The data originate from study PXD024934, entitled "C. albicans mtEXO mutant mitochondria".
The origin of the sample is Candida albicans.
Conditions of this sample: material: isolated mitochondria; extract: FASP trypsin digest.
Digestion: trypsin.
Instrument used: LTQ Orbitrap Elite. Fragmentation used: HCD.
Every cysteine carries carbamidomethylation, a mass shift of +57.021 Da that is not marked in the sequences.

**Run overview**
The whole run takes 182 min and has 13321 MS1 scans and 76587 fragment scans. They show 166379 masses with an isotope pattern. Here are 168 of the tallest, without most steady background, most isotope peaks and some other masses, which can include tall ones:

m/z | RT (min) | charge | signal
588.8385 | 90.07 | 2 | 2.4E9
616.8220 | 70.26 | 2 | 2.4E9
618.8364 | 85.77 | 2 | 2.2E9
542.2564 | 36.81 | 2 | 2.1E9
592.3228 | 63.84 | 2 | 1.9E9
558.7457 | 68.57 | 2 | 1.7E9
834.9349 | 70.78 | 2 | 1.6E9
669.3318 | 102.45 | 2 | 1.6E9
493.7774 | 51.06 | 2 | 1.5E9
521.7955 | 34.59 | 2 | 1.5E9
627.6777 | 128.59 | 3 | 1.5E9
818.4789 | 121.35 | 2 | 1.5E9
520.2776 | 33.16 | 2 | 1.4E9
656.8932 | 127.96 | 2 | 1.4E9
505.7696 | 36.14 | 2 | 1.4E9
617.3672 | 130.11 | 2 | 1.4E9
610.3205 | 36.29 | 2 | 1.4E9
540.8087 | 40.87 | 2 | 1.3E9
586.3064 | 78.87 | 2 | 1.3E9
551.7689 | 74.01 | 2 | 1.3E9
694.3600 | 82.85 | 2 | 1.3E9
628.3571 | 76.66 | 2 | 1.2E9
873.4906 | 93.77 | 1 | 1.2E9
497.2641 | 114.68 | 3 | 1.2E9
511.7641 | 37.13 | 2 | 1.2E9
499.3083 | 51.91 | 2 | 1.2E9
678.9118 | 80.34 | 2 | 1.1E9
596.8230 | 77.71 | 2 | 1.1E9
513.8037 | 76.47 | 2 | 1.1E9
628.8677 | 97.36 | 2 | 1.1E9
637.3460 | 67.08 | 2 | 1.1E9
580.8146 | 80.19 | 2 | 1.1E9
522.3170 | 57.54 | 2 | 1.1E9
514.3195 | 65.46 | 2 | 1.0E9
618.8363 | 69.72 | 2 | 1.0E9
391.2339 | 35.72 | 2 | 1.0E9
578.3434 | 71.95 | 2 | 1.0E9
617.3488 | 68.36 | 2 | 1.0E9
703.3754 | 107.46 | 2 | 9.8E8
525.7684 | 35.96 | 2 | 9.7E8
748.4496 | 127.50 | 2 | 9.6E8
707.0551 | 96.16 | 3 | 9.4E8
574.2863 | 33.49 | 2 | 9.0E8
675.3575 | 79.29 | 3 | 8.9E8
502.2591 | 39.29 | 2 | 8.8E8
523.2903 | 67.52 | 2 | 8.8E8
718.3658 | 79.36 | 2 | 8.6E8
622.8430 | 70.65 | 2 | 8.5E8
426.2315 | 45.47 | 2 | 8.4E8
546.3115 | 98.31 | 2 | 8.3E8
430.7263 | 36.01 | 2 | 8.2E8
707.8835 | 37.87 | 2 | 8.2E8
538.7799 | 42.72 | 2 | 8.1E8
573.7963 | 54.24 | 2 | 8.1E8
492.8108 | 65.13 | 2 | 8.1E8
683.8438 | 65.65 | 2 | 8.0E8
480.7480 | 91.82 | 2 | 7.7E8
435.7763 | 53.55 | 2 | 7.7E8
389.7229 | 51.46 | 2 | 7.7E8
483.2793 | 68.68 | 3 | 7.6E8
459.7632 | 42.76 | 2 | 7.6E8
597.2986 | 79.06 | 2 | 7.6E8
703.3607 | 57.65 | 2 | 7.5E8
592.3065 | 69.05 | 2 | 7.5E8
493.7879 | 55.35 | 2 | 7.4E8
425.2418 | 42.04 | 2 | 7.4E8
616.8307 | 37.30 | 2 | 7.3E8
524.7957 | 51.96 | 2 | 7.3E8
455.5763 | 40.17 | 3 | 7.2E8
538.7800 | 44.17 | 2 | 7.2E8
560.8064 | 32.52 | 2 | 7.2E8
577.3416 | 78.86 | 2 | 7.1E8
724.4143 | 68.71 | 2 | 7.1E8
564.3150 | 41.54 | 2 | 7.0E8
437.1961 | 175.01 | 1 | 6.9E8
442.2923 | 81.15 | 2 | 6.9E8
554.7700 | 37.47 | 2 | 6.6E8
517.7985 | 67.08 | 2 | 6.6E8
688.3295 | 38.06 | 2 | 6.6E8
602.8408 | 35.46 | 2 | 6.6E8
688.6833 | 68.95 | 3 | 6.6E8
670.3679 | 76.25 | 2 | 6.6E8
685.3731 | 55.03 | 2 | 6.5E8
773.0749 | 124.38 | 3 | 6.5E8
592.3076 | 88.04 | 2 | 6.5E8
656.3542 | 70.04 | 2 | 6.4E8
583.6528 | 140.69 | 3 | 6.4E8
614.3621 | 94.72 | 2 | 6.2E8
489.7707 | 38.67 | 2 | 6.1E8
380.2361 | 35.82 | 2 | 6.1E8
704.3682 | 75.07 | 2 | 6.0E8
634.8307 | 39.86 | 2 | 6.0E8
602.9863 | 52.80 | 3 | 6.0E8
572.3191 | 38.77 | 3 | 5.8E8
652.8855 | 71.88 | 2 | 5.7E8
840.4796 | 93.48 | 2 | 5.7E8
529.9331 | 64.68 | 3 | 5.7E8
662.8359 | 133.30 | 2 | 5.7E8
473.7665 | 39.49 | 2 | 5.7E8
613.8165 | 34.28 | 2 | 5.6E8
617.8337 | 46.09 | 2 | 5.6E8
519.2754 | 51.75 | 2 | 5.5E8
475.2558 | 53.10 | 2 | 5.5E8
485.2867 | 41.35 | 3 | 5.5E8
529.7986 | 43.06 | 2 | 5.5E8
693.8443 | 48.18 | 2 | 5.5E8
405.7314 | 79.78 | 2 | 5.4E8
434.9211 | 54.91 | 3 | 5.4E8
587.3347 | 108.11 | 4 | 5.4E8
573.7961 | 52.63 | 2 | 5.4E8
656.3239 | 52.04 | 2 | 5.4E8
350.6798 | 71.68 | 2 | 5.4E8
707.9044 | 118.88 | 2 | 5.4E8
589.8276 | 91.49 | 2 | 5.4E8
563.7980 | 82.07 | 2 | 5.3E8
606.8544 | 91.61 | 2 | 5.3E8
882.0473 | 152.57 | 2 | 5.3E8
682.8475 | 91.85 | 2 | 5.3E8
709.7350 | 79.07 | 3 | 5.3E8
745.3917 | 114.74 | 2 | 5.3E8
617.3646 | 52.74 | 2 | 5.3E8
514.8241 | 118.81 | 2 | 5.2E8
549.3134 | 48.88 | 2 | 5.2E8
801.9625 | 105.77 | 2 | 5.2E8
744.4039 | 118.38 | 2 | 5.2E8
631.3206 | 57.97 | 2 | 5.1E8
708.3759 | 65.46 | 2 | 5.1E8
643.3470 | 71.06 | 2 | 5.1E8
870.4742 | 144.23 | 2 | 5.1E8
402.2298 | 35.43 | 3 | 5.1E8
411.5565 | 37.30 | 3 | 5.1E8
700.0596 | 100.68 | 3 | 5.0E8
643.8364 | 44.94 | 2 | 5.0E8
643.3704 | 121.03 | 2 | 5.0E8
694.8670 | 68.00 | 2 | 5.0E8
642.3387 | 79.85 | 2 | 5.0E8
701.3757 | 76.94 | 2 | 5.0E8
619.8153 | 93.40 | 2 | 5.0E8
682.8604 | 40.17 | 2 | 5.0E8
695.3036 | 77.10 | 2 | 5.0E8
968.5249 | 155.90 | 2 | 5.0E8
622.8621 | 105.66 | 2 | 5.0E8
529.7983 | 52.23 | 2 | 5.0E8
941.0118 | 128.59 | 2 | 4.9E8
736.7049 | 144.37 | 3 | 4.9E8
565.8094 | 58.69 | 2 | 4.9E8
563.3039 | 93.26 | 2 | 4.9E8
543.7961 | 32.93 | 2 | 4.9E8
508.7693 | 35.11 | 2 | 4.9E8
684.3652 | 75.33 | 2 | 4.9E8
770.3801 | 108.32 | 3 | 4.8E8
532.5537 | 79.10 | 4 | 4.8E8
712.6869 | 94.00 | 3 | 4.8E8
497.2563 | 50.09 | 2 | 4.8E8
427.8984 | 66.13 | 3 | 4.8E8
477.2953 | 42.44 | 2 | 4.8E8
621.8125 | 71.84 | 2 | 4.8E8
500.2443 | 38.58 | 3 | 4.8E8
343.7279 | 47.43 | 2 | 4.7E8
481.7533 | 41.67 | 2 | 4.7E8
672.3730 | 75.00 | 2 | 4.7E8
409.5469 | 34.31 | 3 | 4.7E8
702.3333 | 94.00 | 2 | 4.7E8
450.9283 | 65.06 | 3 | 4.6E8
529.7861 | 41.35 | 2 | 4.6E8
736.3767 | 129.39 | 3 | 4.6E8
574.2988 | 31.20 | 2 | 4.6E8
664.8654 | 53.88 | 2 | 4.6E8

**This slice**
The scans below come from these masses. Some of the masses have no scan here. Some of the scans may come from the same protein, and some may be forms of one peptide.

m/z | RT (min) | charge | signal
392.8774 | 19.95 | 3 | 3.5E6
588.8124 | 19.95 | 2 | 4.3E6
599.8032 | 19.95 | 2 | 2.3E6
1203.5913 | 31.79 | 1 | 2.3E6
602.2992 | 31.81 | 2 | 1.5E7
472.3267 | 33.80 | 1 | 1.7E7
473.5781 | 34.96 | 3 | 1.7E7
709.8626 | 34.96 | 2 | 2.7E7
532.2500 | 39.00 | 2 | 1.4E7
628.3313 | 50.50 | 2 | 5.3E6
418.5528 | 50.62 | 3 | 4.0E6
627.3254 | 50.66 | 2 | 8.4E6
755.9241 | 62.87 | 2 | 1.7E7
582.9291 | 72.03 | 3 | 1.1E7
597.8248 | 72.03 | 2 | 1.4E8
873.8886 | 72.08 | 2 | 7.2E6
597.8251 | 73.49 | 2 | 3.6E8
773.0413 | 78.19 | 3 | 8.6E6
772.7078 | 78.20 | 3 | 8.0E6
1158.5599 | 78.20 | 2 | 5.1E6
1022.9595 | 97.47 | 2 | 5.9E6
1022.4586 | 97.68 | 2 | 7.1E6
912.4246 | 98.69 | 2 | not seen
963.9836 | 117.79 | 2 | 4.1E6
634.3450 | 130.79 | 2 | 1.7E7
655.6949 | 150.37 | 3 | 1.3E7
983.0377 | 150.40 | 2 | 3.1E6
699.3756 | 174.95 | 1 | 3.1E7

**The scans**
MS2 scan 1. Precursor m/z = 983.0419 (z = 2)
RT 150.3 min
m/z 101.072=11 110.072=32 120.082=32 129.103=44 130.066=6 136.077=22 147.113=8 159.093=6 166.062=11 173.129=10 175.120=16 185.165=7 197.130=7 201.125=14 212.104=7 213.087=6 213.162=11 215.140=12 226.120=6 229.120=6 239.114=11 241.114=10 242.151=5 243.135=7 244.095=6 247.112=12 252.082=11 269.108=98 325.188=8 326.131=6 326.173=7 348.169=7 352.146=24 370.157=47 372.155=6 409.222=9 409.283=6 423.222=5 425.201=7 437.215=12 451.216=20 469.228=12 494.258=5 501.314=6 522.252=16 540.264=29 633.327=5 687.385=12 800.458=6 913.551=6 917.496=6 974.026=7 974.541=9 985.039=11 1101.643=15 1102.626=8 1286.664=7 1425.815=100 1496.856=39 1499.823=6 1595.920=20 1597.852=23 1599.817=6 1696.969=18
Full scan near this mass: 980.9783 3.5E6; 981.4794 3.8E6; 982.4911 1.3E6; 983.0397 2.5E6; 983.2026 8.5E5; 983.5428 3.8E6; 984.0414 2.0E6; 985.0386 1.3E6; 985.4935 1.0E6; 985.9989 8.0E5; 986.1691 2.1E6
Interpreted peaks: {"175.120": "y1 +R", "501.314": "y5", "687.385": "y7 +GE", "800.458": "y8 +I", "913.551": "y9 +L", "1101.643": "y11 +ST", "1425.815": "y14 +PNL", "1496.856": "y15 +A", "1595.920": "y16 +V", "1696.969": "y17 +T", "269.108": "b2 +MH", "370.157": "b3 +T", "469.228": "b4 +V", "540.264": "b5 +A", "352.146": "b3-H2O", "451.216": "b4-H2O", "522.252": "b5-H2O", "241.114": "a2", "974.026": "prec-H2O++", "173.129": "internal-TV-CO", "197.130": "internal-TL-H2O", "201.125": "internal-TV", "212.104": "internal-PN", "215.140": "internal-TL", "229.120": "internal-EV", "239.114": "internal-HT", "325.188": "internal-PNL", "409.222": "internal-HTVA", "110.072": "imm. H"}
Leading candidate: MHTVAPNLSTLIGEVVGAR
Conf.: 99%
From: Nucleolar protein 56 (SIK1, A0A1D8PU46)

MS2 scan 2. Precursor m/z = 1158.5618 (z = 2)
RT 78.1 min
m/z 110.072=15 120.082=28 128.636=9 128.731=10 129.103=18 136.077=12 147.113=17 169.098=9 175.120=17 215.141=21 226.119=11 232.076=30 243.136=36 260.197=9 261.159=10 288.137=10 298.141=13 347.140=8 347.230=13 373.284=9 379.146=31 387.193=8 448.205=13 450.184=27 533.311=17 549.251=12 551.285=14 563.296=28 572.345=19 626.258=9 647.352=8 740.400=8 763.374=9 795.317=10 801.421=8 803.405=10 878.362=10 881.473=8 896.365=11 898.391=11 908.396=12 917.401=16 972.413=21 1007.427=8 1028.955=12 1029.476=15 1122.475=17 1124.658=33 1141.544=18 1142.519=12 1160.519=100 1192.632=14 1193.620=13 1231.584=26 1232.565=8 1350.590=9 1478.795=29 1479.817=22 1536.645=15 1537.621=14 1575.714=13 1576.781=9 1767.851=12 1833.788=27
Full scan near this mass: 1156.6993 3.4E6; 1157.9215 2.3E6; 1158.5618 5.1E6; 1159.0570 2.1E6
Interpreted peaks: {"147.113": "y1 +K", "260.197": "y2 +L", "373.284": "y3 +I", "1478.795": "y12", "1767.851": "y14 +CE", "232.076": "b2 +AC", "379.146": "b3 +F", "450.184": "b4 +A", "549.251": "b5 +V", "972.413": "b16++", "1028.955": "b17++ +I", "129.103": "y1-H2O", "110.072": "imm. H", "120.082": "imm. F"}
Leading candidate: ACFAVCEPKDELQHEEILK
Conf.: 90%
From: Very long-chain fatty acid transport protein (FAT1, Q59NN4)

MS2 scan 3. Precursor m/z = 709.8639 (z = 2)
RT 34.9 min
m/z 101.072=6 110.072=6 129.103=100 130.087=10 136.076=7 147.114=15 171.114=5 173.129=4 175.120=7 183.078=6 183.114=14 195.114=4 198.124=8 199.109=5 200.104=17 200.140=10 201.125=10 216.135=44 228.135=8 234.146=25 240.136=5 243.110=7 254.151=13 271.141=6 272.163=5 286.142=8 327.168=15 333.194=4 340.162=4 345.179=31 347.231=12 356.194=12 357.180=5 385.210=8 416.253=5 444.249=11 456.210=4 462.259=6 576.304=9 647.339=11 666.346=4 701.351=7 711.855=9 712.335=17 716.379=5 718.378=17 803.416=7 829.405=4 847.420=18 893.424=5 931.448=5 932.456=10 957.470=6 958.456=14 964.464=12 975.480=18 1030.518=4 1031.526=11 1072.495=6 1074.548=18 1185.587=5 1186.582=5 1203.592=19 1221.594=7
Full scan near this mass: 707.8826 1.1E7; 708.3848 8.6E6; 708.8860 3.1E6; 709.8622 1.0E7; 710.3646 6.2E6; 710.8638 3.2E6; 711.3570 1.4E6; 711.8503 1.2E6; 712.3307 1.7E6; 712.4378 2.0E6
Interpreted peaks: {"147.114": "y1 +K", "234.146": "y2 +S", "347.231": "y3 +L", "462.259": "y4 +D", "576.304": "y5 +N", "647.339": "y6 +A", "718.378": "y7 +A", "847.420": "y8 +E", "975.480": "y9 +Q", "1074.548": "y10 +V", "1203.592": "y11 +E", "666.346": "y12++ +K", "216.135": "b2 +SK", "345.179": "b3 +E", "444.249": "b4 +V", "701.351": "b6 +QE", "957.470": "b9 +AAN", "1072.495": "b10 +D", "1185.587": "b11 +L", "129.103": "y1-H2O", "130.087": "y1-NH3", "829.405": "y8-H2O", "958.456": "y9-NH3", "198.124": "b2-H2O", "199.109": "b2-NH3", "327.168": "b3-H2O", "416.253": "a4", "173.129": "internal-LS-CO", "183.114": "internal-LS-H2O", "200.140": "internal-VQ-CO", "201.125": "internal-LS", "228.135": "internal-VQ", "357.180": "internal-EVQ", "101.072": "imm. Q", "1186.582": "b11 13C"}
Leading candidate: SKEVQEAANDLSK
Conf.: 99%
From: Nucleolar protein 56 (SIK1, A0A1D8PU46)

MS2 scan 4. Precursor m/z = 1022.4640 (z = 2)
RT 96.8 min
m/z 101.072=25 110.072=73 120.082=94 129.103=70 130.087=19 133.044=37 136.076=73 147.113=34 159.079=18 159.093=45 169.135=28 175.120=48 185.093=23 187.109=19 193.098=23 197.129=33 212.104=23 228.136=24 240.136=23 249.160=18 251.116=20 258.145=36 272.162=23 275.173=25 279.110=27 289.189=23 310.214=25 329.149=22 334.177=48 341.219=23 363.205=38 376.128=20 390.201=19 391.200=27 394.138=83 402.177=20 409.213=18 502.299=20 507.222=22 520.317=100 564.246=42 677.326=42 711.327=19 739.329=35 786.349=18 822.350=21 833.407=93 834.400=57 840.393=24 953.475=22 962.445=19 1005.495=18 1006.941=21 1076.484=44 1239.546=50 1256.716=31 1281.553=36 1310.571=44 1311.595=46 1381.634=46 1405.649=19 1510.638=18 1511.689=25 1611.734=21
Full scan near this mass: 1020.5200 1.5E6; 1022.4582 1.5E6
Interpreted peaks: {"175.120": "y1 +R", "833.407": "y7", "962.445": "y8 +E", "1076.484": "y9 +N", "1239.546": "y10 +Y", "1310.571": "y11 +A", "1381.634": "y12 +A", "1510.638": "y13 +E", "1611.734": "y14 +T", "159.079": "b2 +TG", "272.162": "b3 +L", "786.349": "b8-H2O", "133.044": "imm. C(cam)", "136.076": "imm. Y"}
Leading candidate: TGLCTEAAYNEPGELMMR at M+1
Conf.: 99%
From: Very long-chain fatty acid transport protein (FAT1, Q59NN4)

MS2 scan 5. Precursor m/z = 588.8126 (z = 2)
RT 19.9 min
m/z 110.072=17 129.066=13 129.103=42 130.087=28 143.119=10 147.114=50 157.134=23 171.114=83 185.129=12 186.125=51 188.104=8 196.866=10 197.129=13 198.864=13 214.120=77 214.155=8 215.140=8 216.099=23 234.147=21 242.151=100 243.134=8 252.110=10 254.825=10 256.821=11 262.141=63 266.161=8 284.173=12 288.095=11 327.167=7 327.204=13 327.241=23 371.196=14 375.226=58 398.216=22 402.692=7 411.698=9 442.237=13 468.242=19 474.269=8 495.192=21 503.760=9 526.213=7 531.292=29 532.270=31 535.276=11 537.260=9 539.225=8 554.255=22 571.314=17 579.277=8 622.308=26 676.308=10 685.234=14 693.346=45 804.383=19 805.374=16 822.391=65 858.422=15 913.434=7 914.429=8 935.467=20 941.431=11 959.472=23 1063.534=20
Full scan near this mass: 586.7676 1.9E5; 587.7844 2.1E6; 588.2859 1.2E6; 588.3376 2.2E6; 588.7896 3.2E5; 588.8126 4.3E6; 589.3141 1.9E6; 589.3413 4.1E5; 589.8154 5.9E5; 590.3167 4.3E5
Interpreted peaks: {"147.114": "y1 +K", "284.173": "y2 +H", "398.216": "y3 +N", "535.276": "y4 +H", "622.308": "y5 +S", "693.346": "y6 +A", "822.391": "y7 +E", "411.698": "y7++", "935.467": "y8 +I", "468.242": "y8++", "503.760": "y9++ +A", "1063.534": "y10 +G", "532.270": "y10++", "171.114": "b2 +IG", "242.151": "b3 +A", "129.103": "y1-H2O", "130.087": "y1-NH3", "266.161": "y2-H2O", "804.383": "y7-H2O", "402.692": "y7-H2O++", "143.119": "a2", "214.155": "a3", "129.066": "internal-GA", "157.134": "internal-AI-CO", "185.129": "internal-AI", "215.140": "internal-IE-CO", "243.134": "internal-IE", "252.110": "internal-HN", "371.196": "internal-GAIE", "110.072": "imm. H"}
Leading candidate: IGAIEASHNHK
Conf.: 99%
From: Very long-chain fatty acid transport protein (FAT1, Q59NN4)

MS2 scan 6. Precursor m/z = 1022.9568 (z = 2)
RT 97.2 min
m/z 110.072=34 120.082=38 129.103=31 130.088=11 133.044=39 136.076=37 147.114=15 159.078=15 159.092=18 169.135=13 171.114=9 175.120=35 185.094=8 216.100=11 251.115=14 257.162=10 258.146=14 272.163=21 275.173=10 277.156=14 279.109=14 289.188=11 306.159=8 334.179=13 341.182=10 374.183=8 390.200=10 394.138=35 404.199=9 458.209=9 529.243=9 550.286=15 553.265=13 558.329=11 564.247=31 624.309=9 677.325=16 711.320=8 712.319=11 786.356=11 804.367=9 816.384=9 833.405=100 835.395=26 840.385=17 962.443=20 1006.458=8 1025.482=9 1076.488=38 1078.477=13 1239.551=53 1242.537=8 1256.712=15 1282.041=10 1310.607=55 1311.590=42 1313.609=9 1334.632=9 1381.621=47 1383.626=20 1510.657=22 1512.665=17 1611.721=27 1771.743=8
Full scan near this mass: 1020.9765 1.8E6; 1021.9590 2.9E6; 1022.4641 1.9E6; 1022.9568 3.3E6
Interpreted peaks: {"175.120": "y1 +R", "306.159": "y2 +M", "550.286": "y4 +LM", "833.405": "y7 +PGE", "962.443": "y8 +E", "1076.488": "y9 +N", "1239.551": "y10 +Y", "1310.607": "y11 +A", "1381.621": "y12 +A", "1510.657": "y13 +E", "1611.721": "y14 +T", "1771.743": "y15 +C", "159.078": "b2 +TG", "272.163": "b3 +L", "804.367": "b8", "816.384": "y7-NH3", "786.356": "b8-H2O", "171.114": "internal-GL", "133.044": "imm. C(cam)", "136.076": "imm. Y"}
Leading candidate: TGLCTEAAYNEPGELMMR at M+2
Conf.: 99%
From: Very long-chain fatty acid transport protein (FAT1, Q59NN4)

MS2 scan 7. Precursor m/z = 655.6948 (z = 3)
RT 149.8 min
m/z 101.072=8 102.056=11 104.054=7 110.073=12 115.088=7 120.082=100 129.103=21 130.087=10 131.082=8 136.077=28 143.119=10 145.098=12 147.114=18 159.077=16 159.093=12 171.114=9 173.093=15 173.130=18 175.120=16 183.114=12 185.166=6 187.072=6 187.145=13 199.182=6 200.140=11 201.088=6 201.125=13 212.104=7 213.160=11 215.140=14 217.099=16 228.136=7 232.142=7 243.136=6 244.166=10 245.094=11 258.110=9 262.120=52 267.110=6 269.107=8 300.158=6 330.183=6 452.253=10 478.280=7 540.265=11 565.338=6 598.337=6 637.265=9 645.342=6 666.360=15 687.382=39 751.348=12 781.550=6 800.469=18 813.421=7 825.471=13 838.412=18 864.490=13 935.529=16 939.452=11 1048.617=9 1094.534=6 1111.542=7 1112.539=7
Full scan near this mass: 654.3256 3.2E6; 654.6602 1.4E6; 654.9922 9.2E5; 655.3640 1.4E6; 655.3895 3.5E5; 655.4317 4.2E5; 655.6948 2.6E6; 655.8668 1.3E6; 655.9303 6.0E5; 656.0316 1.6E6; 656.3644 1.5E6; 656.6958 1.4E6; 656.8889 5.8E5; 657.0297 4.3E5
The same neutral mass as scan 1, at another charge. Recurring here: that scan's b2, b5, y1, y7 and y8.
Interpreted peaks: {"175.120": "y1 +R", "687.382": "y7", "800.469": "y8 +I", "269.107": "b2 +MH", "540.265": "b5 +TVA", "751.348": "b7 +PN", "102.056": "imm. E", "104.054": "imm. M", "110.073": "imm. H"}
Leading candidate: MHTVAPNLSTLIGEVVGAR
Conf.: 90%
From: Nucleolar protein 56 (SIK1, A0A1D8PU46)

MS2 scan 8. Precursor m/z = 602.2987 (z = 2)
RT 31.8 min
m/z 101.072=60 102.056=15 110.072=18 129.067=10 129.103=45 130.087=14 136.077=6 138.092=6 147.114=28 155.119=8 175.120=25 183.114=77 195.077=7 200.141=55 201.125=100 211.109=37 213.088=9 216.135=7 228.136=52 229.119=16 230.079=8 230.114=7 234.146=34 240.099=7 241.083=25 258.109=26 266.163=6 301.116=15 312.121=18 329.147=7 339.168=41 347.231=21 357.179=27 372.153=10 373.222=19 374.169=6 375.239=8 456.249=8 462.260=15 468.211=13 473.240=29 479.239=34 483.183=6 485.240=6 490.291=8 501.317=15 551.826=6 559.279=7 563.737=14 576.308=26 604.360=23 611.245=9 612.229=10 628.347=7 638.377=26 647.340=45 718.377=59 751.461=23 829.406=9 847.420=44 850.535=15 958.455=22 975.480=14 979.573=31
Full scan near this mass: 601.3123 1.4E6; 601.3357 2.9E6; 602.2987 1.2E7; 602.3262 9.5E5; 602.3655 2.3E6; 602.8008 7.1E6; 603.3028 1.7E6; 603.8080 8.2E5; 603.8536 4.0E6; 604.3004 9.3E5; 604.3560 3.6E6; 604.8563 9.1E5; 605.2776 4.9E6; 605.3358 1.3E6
Relative to scan 3, the neutral mass is about 215.13 Da lighter. Shared peaks include scan 3's y1, y2, y3, y4, y6, y7, y8 and y9. Moved by the same mass: that scan's b4 to 229.119 (b2 here).
Interpreted peaks: {"147.114": "y1 +K", "234.146": "y2 +S", "347.231": "y3 +L", "462.260": "y4 +D", "647.340": "y6 +AN", "718.377": "y7 +A", "847.420": "y8 +E", "975.480": "y9 +Q", "229.119": "b2 +EV", "357.179": "b3 +Q", "129.103": "y1-H2O", "130.087": "y1-NH3", "216.135": "y2-H2O", "559.279": "y5-NH3", "829.406": "y8-H2O", "958.455": "y9-NH3", "479.239": "y9-H2O++", "211.109": "b2-H2O", "339.168": "b3-H2O", "468.211": "b4-H2O", "102.056": "a1", "201.125": "a2", "200.141": "internal-VQ-CO", "228.136": "internal-VQ", "230.079": "internal-ND", "230.114": "internal-QE-CO", "240.099": "internal-QE-H2O", "258.109": "internal-QE", "301.116": "internal-AND", "329.147": "internal-QEA", "372.153": "internal-AAND", "101.072": "imm. Q"}
Leading candidate: EVQEAANDLSK
Conf.: 99%
From: Nucleolar protein 56 (SIK1, A0A1D8PU46)

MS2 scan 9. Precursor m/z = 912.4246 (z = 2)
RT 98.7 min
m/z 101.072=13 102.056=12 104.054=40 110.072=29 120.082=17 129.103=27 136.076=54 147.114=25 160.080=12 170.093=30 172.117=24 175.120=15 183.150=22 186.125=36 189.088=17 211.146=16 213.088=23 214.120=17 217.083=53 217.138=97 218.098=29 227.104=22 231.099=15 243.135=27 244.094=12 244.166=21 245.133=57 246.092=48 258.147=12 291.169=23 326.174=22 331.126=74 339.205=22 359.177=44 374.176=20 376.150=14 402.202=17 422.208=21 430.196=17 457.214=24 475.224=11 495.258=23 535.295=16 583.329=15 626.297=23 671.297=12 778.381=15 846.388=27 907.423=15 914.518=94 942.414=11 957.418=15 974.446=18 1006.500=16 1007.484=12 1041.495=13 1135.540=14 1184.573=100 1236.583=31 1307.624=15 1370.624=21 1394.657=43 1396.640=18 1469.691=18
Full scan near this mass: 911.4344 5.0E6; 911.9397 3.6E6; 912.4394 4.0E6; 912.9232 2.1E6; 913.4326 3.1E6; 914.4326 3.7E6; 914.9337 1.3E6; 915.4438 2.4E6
Interpreted peaks: {"147.114": "y1 +K", "291.169": "y3 +GS", "422.208": "y4 +M", "535.295": "y5 +L", "778.381": "y7 +NE", "907.423": "y8 +E", "1006.500": "y9 +V", "1135.540": "y10 +E", "1236.583": "y11 +T", "1307.624": "y12 +A", "1394.657": "y13 +S", "217.083": "b2 +SE", "331.126": "b3 +N", "430.196": "b4 +V", "129.103": "y1-H2O", "671.297": "b7-H2O", "189.088": "a2", "402.202": "a4", "258.147": "internal-VSA", "102.056": "imm. E", "104.054": "imm. M"}
Leading candidate: SENVSATEVENELMGSK
Conf.: 99%
From: Very long-chain fatty acid transport protein (FAT1, Q59NN4)
Probable co-eluting peptide: MLETYPIQGYMGYQK, charge 2, m/z 911.44; its peaks: b2 245.133, b3 374.176, b4 475.224, y4 495.258, y5 626.297, y7 846.388, y8 974.446

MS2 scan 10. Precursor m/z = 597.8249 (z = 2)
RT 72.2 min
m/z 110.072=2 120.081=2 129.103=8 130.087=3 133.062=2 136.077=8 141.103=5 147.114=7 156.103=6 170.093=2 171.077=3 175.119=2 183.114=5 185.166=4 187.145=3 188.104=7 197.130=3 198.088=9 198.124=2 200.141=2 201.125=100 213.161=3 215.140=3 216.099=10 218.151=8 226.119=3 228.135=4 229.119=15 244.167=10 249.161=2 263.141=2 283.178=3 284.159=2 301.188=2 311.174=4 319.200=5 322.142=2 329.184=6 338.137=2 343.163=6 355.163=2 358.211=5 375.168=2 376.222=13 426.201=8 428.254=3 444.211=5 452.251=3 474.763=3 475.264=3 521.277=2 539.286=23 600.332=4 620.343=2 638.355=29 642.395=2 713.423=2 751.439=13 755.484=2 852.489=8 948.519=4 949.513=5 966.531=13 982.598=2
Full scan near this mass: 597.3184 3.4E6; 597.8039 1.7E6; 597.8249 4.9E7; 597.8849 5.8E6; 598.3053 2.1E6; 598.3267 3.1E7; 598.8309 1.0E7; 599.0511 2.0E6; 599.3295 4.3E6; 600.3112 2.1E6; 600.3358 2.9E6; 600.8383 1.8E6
Interpreted peaks: {"147.114": "y1 +K", "751.439": "y6", "376.222": "y6++", "852.489": "y7 +T", "966.531": "y8 +N", "229.119": "b2 +DI", "343.163": "b3 +N", "444.211": "b4 +T", "129.103": "y1-H2O", "130.087": "y1-NH3", "948.519": "y8-H2O", "949.513": "y8-NH3", "474.763": "y8-H2O++", "426.201": "b4-H2O", "201.125": "a2", "188.104": "internal-NT-CO", "198.088": "internal-NT-H2O", "200.141": "internal-IN-CO", "216.099": "internal-NT", "228.135": "internal-IN", "311.174": "internal-INT-H2O", "329.184": "internal-INT", "120.081": "imm. F", "475.264": "y8-H2O++ 13C"}
Leading candidate: DINTFAMRVK
Conf.: 35%
From: Nucleolar protein 56 (SIK1, A0A1D8PU46), if the peptide is right

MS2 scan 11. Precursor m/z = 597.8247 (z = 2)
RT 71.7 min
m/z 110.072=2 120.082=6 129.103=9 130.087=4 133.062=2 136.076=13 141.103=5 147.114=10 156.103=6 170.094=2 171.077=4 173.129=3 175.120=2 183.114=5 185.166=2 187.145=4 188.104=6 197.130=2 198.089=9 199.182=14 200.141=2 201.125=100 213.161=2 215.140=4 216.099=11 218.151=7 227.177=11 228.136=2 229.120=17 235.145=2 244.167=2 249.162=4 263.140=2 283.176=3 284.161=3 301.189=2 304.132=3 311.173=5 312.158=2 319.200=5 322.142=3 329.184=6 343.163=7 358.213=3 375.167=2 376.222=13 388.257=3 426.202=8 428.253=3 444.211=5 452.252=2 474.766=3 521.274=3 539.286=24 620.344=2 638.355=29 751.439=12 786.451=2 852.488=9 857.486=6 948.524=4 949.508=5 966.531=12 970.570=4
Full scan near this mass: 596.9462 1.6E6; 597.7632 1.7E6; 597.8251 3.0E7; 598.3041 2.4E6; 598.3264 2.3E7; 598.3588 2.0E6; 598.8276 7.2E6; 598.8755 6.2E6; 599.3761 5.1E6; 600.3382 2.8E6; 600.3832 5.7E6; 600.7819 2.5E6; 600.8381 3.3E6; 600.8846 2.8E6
Interpreted peaks: {"147.114": "y1 +K", "751.439": "y6", "376.222": "y6++", "852.488": "y7 +T", "966.531": "y8 +N", "229.120": "b2 +DI", "343.163": "b3 +N", "444.211": "b4 +T", "129.103": "y1-H2O", "130.087": "y1-NH3", "948.524": "y8-H2O", "949.508": "y8-NH3", "474.766": "y8-H2O++", "426.202": "b4-H2O", "201.125": "a2", "188.104": "internal-NT-CO", "198.089": "internal-NT-H2O", "200.141": "internal-IN-CO", "216.099": "internal-NT", "228.136": "internal-IN", "311.173": "internal-INT-H2O", "329.184": "internal-INT", "120.082": "imm. F"}
Leading candidate: DINTFAMRVK
Conf.: 40%
From: Nucleolar protein 56 (SIK1, A0A1D8PU46), if the peptide is right

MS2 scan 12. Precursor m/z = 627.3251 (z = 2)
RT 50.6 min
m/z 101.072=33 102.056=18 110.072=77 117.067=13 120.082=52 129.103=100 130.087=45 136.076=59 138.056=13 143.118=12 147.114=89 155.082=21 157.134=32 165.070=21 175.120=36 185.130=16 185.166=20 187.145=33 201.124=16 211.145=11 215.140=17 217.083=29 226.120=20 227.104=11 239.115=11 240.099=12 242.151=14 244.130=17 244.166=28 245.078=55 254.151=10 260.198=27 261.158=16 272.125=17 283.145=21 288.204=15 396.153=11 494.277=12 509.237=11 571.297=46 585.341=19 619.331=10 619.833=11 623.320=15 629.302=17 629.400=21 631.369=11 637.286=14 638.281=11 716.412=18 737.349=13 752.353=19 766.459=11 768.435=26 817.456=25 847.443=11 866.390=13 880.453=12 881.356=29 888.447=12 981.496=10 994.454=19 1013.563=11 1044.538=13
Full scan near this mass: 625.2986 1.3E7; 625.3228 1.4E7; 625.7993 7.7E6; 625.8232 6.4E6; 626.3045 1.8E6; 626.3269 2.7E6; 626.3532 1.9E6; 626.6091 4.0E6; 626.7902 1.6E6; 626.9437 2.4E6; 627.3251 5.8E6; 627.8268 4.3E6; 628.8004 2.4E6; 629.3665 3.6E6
Interpreted peaks: {"147.114": "y1 +K", "260.198": "y2 +L", "631.369": "y5 +EEI", "768.435": "y6 +H", "245.078": "b2 +DE", "994.454": "b8", "129.103": "y1-H2O", "130.087": "y1-NH3", "217.083": "a2", "396.153": "internal-HEE", "509.237": "internal-HEEI", "101.072": "imm. Q", "102.056": "imm. E", "110.072": "imm. H"}
Leading candidate: DELQHEEILK
Conf.: 99%
From: Very long-chain fatty acid transport protein (FAT1, Q59NN4)

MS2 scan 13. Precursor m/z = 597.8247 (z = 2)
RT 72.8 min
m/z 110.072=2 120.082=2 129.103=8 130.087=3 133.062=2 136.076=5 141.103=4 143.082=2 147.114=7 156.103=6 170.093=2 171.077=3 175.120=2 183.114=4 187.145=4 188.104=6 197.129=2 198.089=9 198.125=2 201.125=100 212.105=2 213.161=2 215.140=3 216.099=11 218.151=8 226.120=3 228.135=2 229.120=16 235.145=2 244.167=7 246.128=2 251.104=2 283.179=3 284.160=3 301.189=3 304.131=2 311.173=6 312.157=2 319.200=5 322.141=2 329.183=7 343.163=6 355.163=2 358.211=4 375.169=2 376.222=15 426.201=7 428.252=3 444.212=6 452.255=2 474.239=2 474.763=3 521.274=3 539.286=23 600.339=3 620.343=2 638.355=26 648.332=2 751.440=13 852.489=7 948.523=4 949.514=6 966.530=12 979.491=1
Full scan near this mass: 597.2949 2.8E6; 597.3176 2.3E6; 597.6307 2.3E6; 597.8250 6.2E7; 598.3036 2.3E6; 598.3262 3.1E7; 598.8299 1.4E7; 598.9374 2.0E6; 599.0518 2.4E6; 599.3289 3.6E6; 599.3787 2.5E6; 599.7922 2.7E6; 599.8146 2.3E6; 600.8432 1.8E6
Interpreted peaks: {"147.114": "y1 +K", "751.440": "y6", "376.222": "y6++", "852.489": "y7 +T", "966.530": "y8 +N", "229.120": "b2 +DI", "343.163": "b3 +N", "444.212": "b4 +T", "129.103": "y1-H2O", "130.087": "y1-NH3", "948.523": "y8-H2O", "949.514": "y8-NH3", "474.763": "y8-H2O++", "426.201": "b4-H2O", "201.125": "a2", "188.104": "internal-NT-CO", "198.089": "internal-NT-H2O", "216.099": "internal-NT", "228.135": "internal-IN", "311.173": "internal-INT-H2O", "329.183": "internal-INT", "120.082": "imm. F"}
Leading candidate: DINTFAMRVK
Conf.: 35%
From: Nucleolar protein 56 (SIK1, A0A1D8PU46), if the peptide is right

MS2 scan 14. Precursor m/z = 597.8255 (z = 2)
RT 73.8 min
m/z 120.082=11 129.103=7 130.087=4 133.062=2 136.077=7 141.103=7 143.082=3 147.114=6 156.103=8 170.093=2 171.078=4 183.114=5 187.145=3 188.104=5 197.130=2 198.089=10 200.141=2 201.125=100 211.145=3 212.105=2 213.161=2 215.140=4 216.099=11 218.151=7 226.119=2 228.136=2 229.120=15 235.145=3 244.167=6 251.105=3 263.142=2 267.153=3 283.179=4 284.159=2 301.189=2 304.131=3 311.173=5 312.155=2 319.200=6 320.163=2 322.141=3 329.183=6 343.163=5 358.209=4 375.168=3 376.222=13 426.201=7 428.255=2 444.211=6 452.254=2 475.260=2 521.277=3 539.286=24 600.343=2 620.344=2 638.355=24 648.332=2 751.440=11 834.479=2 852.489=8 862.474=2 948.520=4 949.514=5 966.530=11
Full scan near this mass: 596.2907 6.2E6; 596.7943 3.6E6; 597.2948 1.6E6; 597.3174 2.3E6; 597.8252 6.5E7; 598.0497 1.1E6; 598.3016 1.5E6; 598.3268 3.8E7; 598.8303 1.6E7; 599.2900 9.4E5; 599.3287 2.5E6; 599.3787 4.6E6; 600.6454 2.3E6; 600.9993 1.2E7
Interpreted peaks: {"147.114": "y1 +K", "751.440": "y6", "376.222": "y6++", "852.489": "y7 +T", "966.530": "y8 +N", "229.120": "b2 +DI", "343.163": "b3 +N", "444.211": "b4 +T", "129.103": "y1-H2O", "130.087": "y1-NH3", "834.479": "y7-H2O", "948.520": "y8-H2O", "949.514": "y8-NH3", "475.260": "y8-NH3++", "426.201": "b4-H2O", "201.125": "a2", "188.104": "internal-NT-CO", "198.089": "internal-NT-H2O", "200.141": "internal-IN-CO", "216.099": "internal-NT", "228.136": "internal-IN", "311.173": "internal-INT-H2O", "320.163": "internal-TFA", "329.183": "internal-INT", "120.082": "imm. F"}
Leading candidate: DINTFAMRVK
Conf.: 25%
From: Nucleolar protein 56 (SIK1, A0A1D8PU46), if the peptide is right

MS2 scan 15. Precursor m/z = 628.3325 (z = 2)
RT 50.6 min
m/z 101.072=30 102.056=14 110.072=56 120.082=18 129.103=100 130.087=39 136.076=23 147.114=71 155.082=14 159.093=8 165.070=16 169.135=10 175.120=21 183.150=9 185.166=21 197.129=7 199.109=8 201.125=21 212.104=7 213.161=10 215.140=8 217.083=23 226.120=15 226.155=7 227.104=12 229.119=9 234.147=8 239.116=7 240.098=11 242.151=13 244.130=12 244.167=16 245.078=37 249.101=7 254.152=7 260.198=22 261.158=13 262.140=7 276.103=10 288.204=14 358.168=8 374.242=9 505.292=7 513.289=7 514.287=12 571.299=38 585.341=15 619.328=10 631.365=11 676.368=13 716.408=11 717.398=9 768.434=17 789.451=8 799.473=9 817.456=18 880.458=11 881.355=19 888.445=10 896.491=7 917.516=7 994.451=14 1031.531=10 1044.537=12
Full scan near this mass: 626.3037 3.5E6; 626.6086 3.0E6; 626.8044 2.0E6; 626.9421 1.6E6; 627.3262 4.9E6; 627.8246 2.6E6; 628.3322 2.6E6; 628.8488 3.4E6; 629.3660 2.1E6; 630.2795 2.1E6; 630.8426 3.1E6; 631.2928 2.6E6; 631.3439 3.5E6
Interpreted peaks: {"147.114": "y1 +K", "260.198": "y2 +L", "631.365": "y5 +EEI", "768.434": "y6 +H", "896.491": "y7 +Q", "505.292": "y8++ +L", "245.078": "b2 +DE", "358.168": "b3 +L", "881.355": "b7", "994.451": "b8 +I", "129.103": "y1-H2O", "130.087": "y1-NH3", "217.083": "a2", "101.072": "imm. Q", "102.056": "imm. E", "110.072": "imm. H"}
Leading candidate: DELQHEEILK at M+2
Conf.: 90%
From: Very long-chain fatty acid transport protein (FAT1, Q59NN4)

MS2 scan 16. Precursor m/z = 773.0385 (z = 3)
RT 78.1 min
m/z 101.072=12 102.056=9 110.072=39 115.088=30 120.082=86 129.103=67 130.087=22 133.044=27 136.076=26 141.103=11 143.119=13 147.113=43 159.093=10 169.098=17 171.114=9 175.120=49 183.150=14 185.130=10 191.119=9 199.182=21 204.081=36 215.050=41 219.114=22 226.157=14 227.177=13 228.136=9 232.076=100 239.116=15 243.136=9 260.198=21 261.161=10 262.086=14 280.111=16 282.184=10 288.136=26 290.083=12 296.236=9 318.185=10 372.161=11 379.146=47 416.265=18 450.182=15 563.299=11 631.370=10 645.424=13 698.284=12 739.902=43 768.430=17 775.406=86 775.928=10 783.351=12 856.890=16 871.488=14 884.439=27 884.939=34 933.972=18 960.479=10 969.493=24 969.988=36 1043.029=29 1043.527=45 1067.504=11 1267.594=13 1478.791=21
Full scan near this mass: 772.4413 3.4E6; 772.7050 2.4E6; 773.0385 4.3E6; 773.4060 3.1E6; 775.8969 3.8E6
Interpreted peaks: {"147.113": "y1 +K", "260.198": "y2 +L", "631.370": "y5 +EEI", "768.430": "y6 +H", "1478.791": "y12", "739.902": "y12++", "884.439": "y14++ +CE", "933.972": "y15++ +V", "969.493": "y16++ +A", "1043.029": "y17++ +F", "232.076": "b2 +AC", "379.146": "b3 +F", "450.182": "b4 +A", "129.103": "y1-H2O", "130.087": "y1-NH3", "960.479": "y16-H2O++", "204.081": "a2", "143.119": "internal-AV-CO", "171.114": "internal-AV", "191.119": "internal-FA-CO", "199.182": "internal-IL-CO", "219.114": "internal-FA", "226.157": "internal-PK", "227.177": "internal-IL", "243.136": "internal-EL", "262.086": "internal-CE-CO", "290.083": "internal-CE", "318.185": "internal-FAV", "101.072": "imm. Q", "102.056": "imm. E", "110.072": "imm. H", "120.082": "imm. F", "133.044": "imm. C(cam)", "884.939": "y14++ 13C", "969.988": "y16++ 13C", "1043.527": "y17++ 13C"}
Leading candidate: ACFAVCEPKDELQHEEILK at M+1
Conf.: 99%
From: Very long-chain fatty acid transport protein (FAT1, Q59NN4)

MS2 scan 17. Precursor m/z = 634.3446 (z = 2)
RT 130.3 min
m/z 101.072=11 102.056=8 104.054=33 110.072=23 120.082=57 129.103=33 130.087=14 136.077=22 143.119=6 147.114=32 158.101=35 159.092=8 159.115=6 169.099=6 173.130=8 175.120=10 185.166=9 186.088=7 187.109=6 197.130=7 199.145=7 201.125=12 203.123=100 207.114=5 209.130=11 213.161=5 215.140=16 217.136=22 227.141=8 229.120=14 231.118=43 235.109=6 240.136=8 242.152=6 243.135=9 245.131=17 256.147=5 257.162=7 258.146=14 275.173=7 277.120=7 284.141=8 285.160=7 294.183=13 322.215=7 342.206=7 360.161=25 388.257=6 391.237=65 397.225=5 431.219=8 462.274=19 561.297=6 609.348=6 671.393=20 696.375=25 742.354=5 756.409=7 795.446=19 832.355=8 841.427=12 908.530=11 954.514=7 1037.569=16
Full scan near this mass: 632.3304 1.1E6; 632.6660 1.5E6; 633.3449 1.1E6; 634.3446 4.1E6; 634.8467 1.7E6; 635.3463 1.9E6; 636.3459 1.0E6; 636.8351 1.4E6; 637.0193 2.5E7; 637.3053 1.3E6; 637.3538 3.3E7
Interpreted peaks: {"147.114": "y1 +K", "294.183": "y2 +F", "391.237": "y3 +P", "462.274": "y4 +A", "609.348": "y5 +F", "696.375": "y6 +S", "795.446": "y7 +V", "908.530": "y8 +L", "1037.569": "y9 +E", "231.118": "b2 +MV", "360.161": "b3 +E", "129.103": "y1-H2O", "130.087": "y1-NH3", "203.123": "a2", "159.115": "internal-VS-CO", "169.099": "internal-AP", "185.166": "internal-LV-CO", "187.109": "internal-VS", "201.125": "internal-VE-CO", "207.114": "internal-SF-CO", "213.161": "internal-LV", "215.140": "internal-EL-CO", "217.136": "internal-PF-CO", "229.120": "internal-VE", "235.109": "internal-SF", "243.135": "internal-EL", "245.131": "internal-PF", "342.206": "internal-VEL", "102.056": "imm. E", "104.054": "imm. M", "120.082": "imm. F"}
Leading candidate: MVELVSFAPFK
Conf.: 99%
From: Nucleolar protein 56 (SIK1, A0A1D8PU46)

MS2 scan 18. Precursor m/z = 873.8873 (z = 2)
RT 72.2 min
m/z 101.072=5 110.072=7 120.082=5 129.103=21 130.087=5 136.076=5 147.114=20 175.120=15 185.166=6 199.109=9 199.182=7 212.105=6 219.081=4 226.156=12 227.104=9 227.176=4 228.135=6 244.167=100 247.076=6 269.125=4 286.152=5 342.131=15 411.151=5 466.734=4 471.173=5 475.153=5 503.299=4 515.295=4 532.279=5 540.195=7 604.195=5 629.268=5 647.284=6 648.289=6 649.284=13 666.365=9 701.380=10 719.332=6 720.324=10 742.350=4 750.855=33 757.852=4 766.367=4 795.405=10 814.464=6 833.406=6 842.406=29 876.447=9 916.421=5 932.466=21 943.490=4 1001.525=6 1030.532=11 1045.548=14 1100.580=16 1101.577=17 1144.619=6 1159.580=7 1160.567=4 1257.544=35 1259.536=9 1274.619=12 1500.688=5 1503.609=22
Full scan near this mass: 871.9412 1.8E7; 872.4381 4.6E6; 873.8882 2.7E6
Interpreted peaks: {"147.114": "y1 +K", "244.167": "y2 +P", "515.295": "y4 +RD", "701.380": "y5 +W", "814.464": "y6 +I", "943.490": "y7 +E", "1030.532": "y8 +S", "1159.580": "y9 +E", "1274.619": "y10 +D", "1500.688": "y12 +PE", "750.855": "y12++", "247.076": "b2 +MD", "1503.609": "b12", "129.103": "y1-H2O", "130.087": "y1-NH3", "226.156": "y2-H2O", "742.350": "y12-NH3++", "219.081": "a2", "342.131": "internal-DPE", "471.173": "internal-PEDE"}
Leading candidate: MDPEDESEIWRDPK
Conf.: 99%
From: Very long-chain fatty acid transport protein (FAT1, Q59NN4)

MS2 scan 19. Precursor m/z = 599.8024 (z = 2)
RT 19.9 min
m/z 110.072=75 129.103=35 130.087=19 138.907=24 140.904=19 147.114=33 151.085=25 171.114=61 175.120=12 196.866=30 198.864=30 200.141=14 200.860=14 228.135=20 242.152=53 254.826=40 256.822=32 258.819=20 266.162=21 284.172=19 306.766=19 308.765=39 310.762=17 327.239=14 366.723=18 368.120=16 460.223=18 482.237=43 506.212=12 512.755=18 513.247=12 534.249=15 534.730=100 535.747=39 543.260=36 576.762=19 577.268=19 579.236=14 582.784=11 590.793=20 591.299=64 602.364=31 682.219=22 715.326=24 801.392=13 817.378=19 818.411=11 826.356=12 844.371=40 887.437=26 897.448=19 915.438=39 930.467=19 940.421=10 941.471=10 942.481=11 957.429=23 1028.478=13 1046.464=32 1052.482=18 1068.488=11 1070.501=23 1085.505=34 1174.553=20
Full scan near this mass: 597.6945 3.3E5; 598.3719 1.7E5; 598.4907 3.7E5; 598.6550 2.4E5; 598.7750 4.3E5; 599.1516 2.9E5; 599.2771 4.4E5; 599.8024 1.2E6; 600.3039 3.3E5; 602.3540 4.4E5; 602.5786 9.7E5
Relative to scan 5, this peptide measures about 21.98 Da heavier. The peaks in common include that scan's b2, b3, y1 and y2. Shifted by that mass, divided by the ion's charge: that scan's y7 to 844.371, y10 to 1085.505, y10++ to 543.260.
Interpreted peaks: {"147.114": "y1 +K", "284.172": "y2 +H", "844.371": "y7", "1028.478": "y9 +AI", "1085.505": "y10 +G", "543.260": "y10++", "171.114": "b2 +IG", "242.152": "b3 +A", "801.392": "b8", "915.438": "b9 +N", "1052.482": "b10 +H", "129.103": "y1-H2O", "130.087": "y1-NH3", "266.162": "y2-H2O", "826.356": "y7-H2O", "940.421": "y8-NH3", "1068.488": "y10-NH3", "534.249": "y10-H2O++", "887.437": "a9", "590.793": "prec-H2O++", "591.299": "prec-NH3++", "110.072": "imm. H"}
Leading candidate: IGAIEASHNHK plus a sodium ion in place of a proton (+21.982 Da), site not determined
Conf.: 90%
From: Very long-chain fatty acid transport protein (FAT1, Q59NN4)

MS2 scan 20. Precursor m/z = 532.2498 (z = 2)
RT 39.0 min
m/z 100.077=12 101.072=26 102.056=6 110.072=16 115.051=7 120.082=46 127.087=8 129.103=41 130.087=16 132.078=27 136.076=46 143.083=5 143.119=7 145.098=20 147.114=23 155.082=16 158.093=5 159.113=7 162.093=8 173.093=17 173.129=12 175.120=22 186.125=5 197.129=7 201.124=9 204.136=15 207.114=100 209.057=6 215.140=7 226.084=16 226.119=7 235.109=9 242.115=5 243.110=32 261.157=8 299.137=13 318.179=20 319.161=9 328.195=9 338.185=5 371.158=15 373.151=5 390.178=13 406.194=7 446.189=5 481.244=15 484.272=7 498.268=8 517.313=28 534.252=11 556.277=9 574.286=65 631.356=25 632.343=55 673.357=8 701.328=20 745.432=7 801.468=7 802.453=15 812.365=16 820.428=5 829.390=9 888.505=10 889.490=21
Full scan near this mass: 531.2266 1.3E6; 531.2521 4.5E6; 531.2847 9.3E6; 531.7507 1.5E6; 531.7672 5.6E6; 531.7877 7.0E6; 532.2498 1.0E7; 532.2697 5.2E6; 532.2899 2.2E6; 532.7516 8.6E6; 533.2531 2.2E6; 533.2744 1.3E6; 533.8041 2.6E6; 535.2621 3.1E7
Interpreted peaks: {"147.114": "y1 +K", "261.157": "y2 +N", "318.179": "y3 +G", "481.244": "y4 +Y", "701.328": "y6 +GY", "829.390": "y7 +Q", "235.109": "b2 +SF", "129.103": "y1-H2O", "130.087": "y1-NH3", "812.365": "y7-NH3", "207.114": "a2", "101.072": "imm. Q", "120.082": "imm. F", "136.076": "imm. Y"}
Leading candidate: SFQGYYGNK
Conf.: 99%
From: Very long-chain fatty acid transport protein (FAT1, Q59NN4)

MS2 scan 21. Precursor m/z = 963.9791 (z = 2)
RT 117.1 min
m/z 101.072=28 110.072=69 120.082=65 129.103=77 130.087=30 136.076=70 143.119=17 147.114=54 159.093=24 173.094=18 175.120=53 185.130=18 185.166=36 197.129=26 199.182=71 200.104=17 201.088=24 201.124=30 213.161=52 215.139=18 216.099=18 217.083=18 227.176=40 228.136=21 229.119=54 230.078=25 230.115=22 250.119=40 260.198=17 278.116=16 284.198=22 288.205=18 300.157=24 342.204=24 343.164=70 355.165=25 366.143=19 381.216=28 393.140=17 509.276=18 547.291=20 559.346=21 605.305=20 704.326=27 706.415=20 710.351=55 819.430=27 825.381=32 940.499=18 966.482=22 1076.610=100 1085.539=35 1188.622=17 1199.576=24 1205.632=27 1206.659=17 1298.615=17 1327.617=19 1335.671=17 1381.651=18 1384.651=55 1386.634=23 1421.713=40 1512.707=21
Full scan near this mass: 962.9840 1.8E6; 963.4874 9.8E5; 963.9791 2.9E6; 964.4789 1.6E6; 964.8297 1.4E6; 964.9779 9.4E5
Interpreted peaks: {"147.114": "y1 +K", "260.198": "y2 +L", "559.346": "y5 +GEI", "706.415": "y6 +F", "1076.610": "y10", "1205.632": "y11 +E", "1421.713": "y13 +SE", "229.119": "b2 +ID", "343.164": "b3 +N", "129.103": "y1-H2O", "130.087": "y1-NH3", "1188.622": "y11-NH3", "201.124": "a2", "300.157": "internal-PTT", "393.140": "internal-DNY", "120.082": "imm. F", "136.076": "imm. Y"}
Leading candidate: IDNYSEEPTTAFGEILK
Conf.: 99%
From: Nucleolar protein 56 (SIK1, A0A1D8PU46)

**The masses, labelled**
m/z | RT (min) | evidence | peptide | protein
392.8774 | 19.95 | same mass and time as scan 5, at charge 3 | IGAIEASHNHK | FAT1
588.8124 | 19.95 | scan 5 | IGAIEASHNHK | FAT1
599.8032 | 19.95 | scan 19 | IGAIEASHNHK and a sodium ion in place of a proton (+21.982 Da), position not fixed by the fragments | FAT1
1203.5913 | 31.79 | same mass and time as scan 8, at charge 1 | EVQEAANDLSK | SIK1
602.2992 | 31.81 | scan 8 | EVQEAANDLSK | SIK1
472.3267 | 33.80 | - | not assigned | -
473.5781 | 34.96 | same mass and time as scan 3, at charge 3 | SKEVQEAANDLSK | SIK1
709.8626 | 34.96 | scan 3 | SKEVQEAANDLSK | SIK1
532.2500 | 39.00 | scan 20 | SFQGYYGNK | FAT1
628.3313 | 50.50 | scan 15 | DELQHEEILK at M+2 | FAT1
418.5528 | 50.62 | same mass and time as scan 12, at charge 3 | DELQHEEILK | FAT1
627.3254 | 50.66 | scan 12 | DELQHEEILK | FAT1
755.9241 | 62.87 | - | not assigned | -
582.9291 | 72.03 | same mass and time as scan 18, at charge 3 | MDPEDESEIWRDPK | FAT1
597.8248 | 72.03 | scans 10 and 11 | DINTFAMRVK (only a guess) | SIK1, if the peptide is right
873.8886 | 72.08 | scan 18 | MDPEDESEIWRDPK | FAT1
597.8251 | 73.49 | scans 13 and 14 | DINTFAMRVK (only a guess) | SIK1, if the peptide is right
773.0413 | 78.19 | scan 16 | ACFAVCEPKDELQHEEILK at M+1 | FAT1
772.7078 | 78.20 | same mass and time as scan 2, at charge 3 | ACFAVCEPKDELQHEEILK | FAT1
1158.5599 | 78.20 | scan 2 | ACFAVCEPKDELQHEEILK | FAT1
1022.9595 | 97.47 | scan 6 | TGLCTEAAYNEPGELMMR at M+2 | FAT1
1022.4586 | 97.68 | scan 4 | TGLCTEAAYNEPGELMMR at M+1 | FAT1
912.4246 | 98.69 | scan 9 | SENVSATEVENELMGSK | FAT1
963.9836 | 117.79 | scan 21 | IDNYSEEPTTAFGEILK | SIK1
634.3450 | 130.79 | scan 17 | MVELVSFAPFK | SIK1
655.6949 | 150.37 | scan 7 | MHTVAPNLSTLIGEVVGAR | SIK1
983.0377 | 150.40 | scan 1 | MHTVAPNLSTLIGEVVGAR | SIK1
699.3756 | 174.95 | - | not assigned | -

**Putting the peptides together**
- Scans 1, 3, 7, 8, 17 and 21: 5 peptides of Nucleolar protein 56 (SIK1, A0A1D8PU46). These scans cover residues 31-43, 47-57, 295-313 and 388-404 of its 516 residues. Scans 10, 11, 13 and 14 may belong here too.
- Scans 2, 4, 5, 6, 9, 12, 15, 16, 18, 19 and 20: 7 peptides of Very long-chain fatty acid transport protein (FAT1, Q59NN4). These scans cover residues 423-454, 464-472, 519-535, 554-572 and 593-603 of its 650 residues.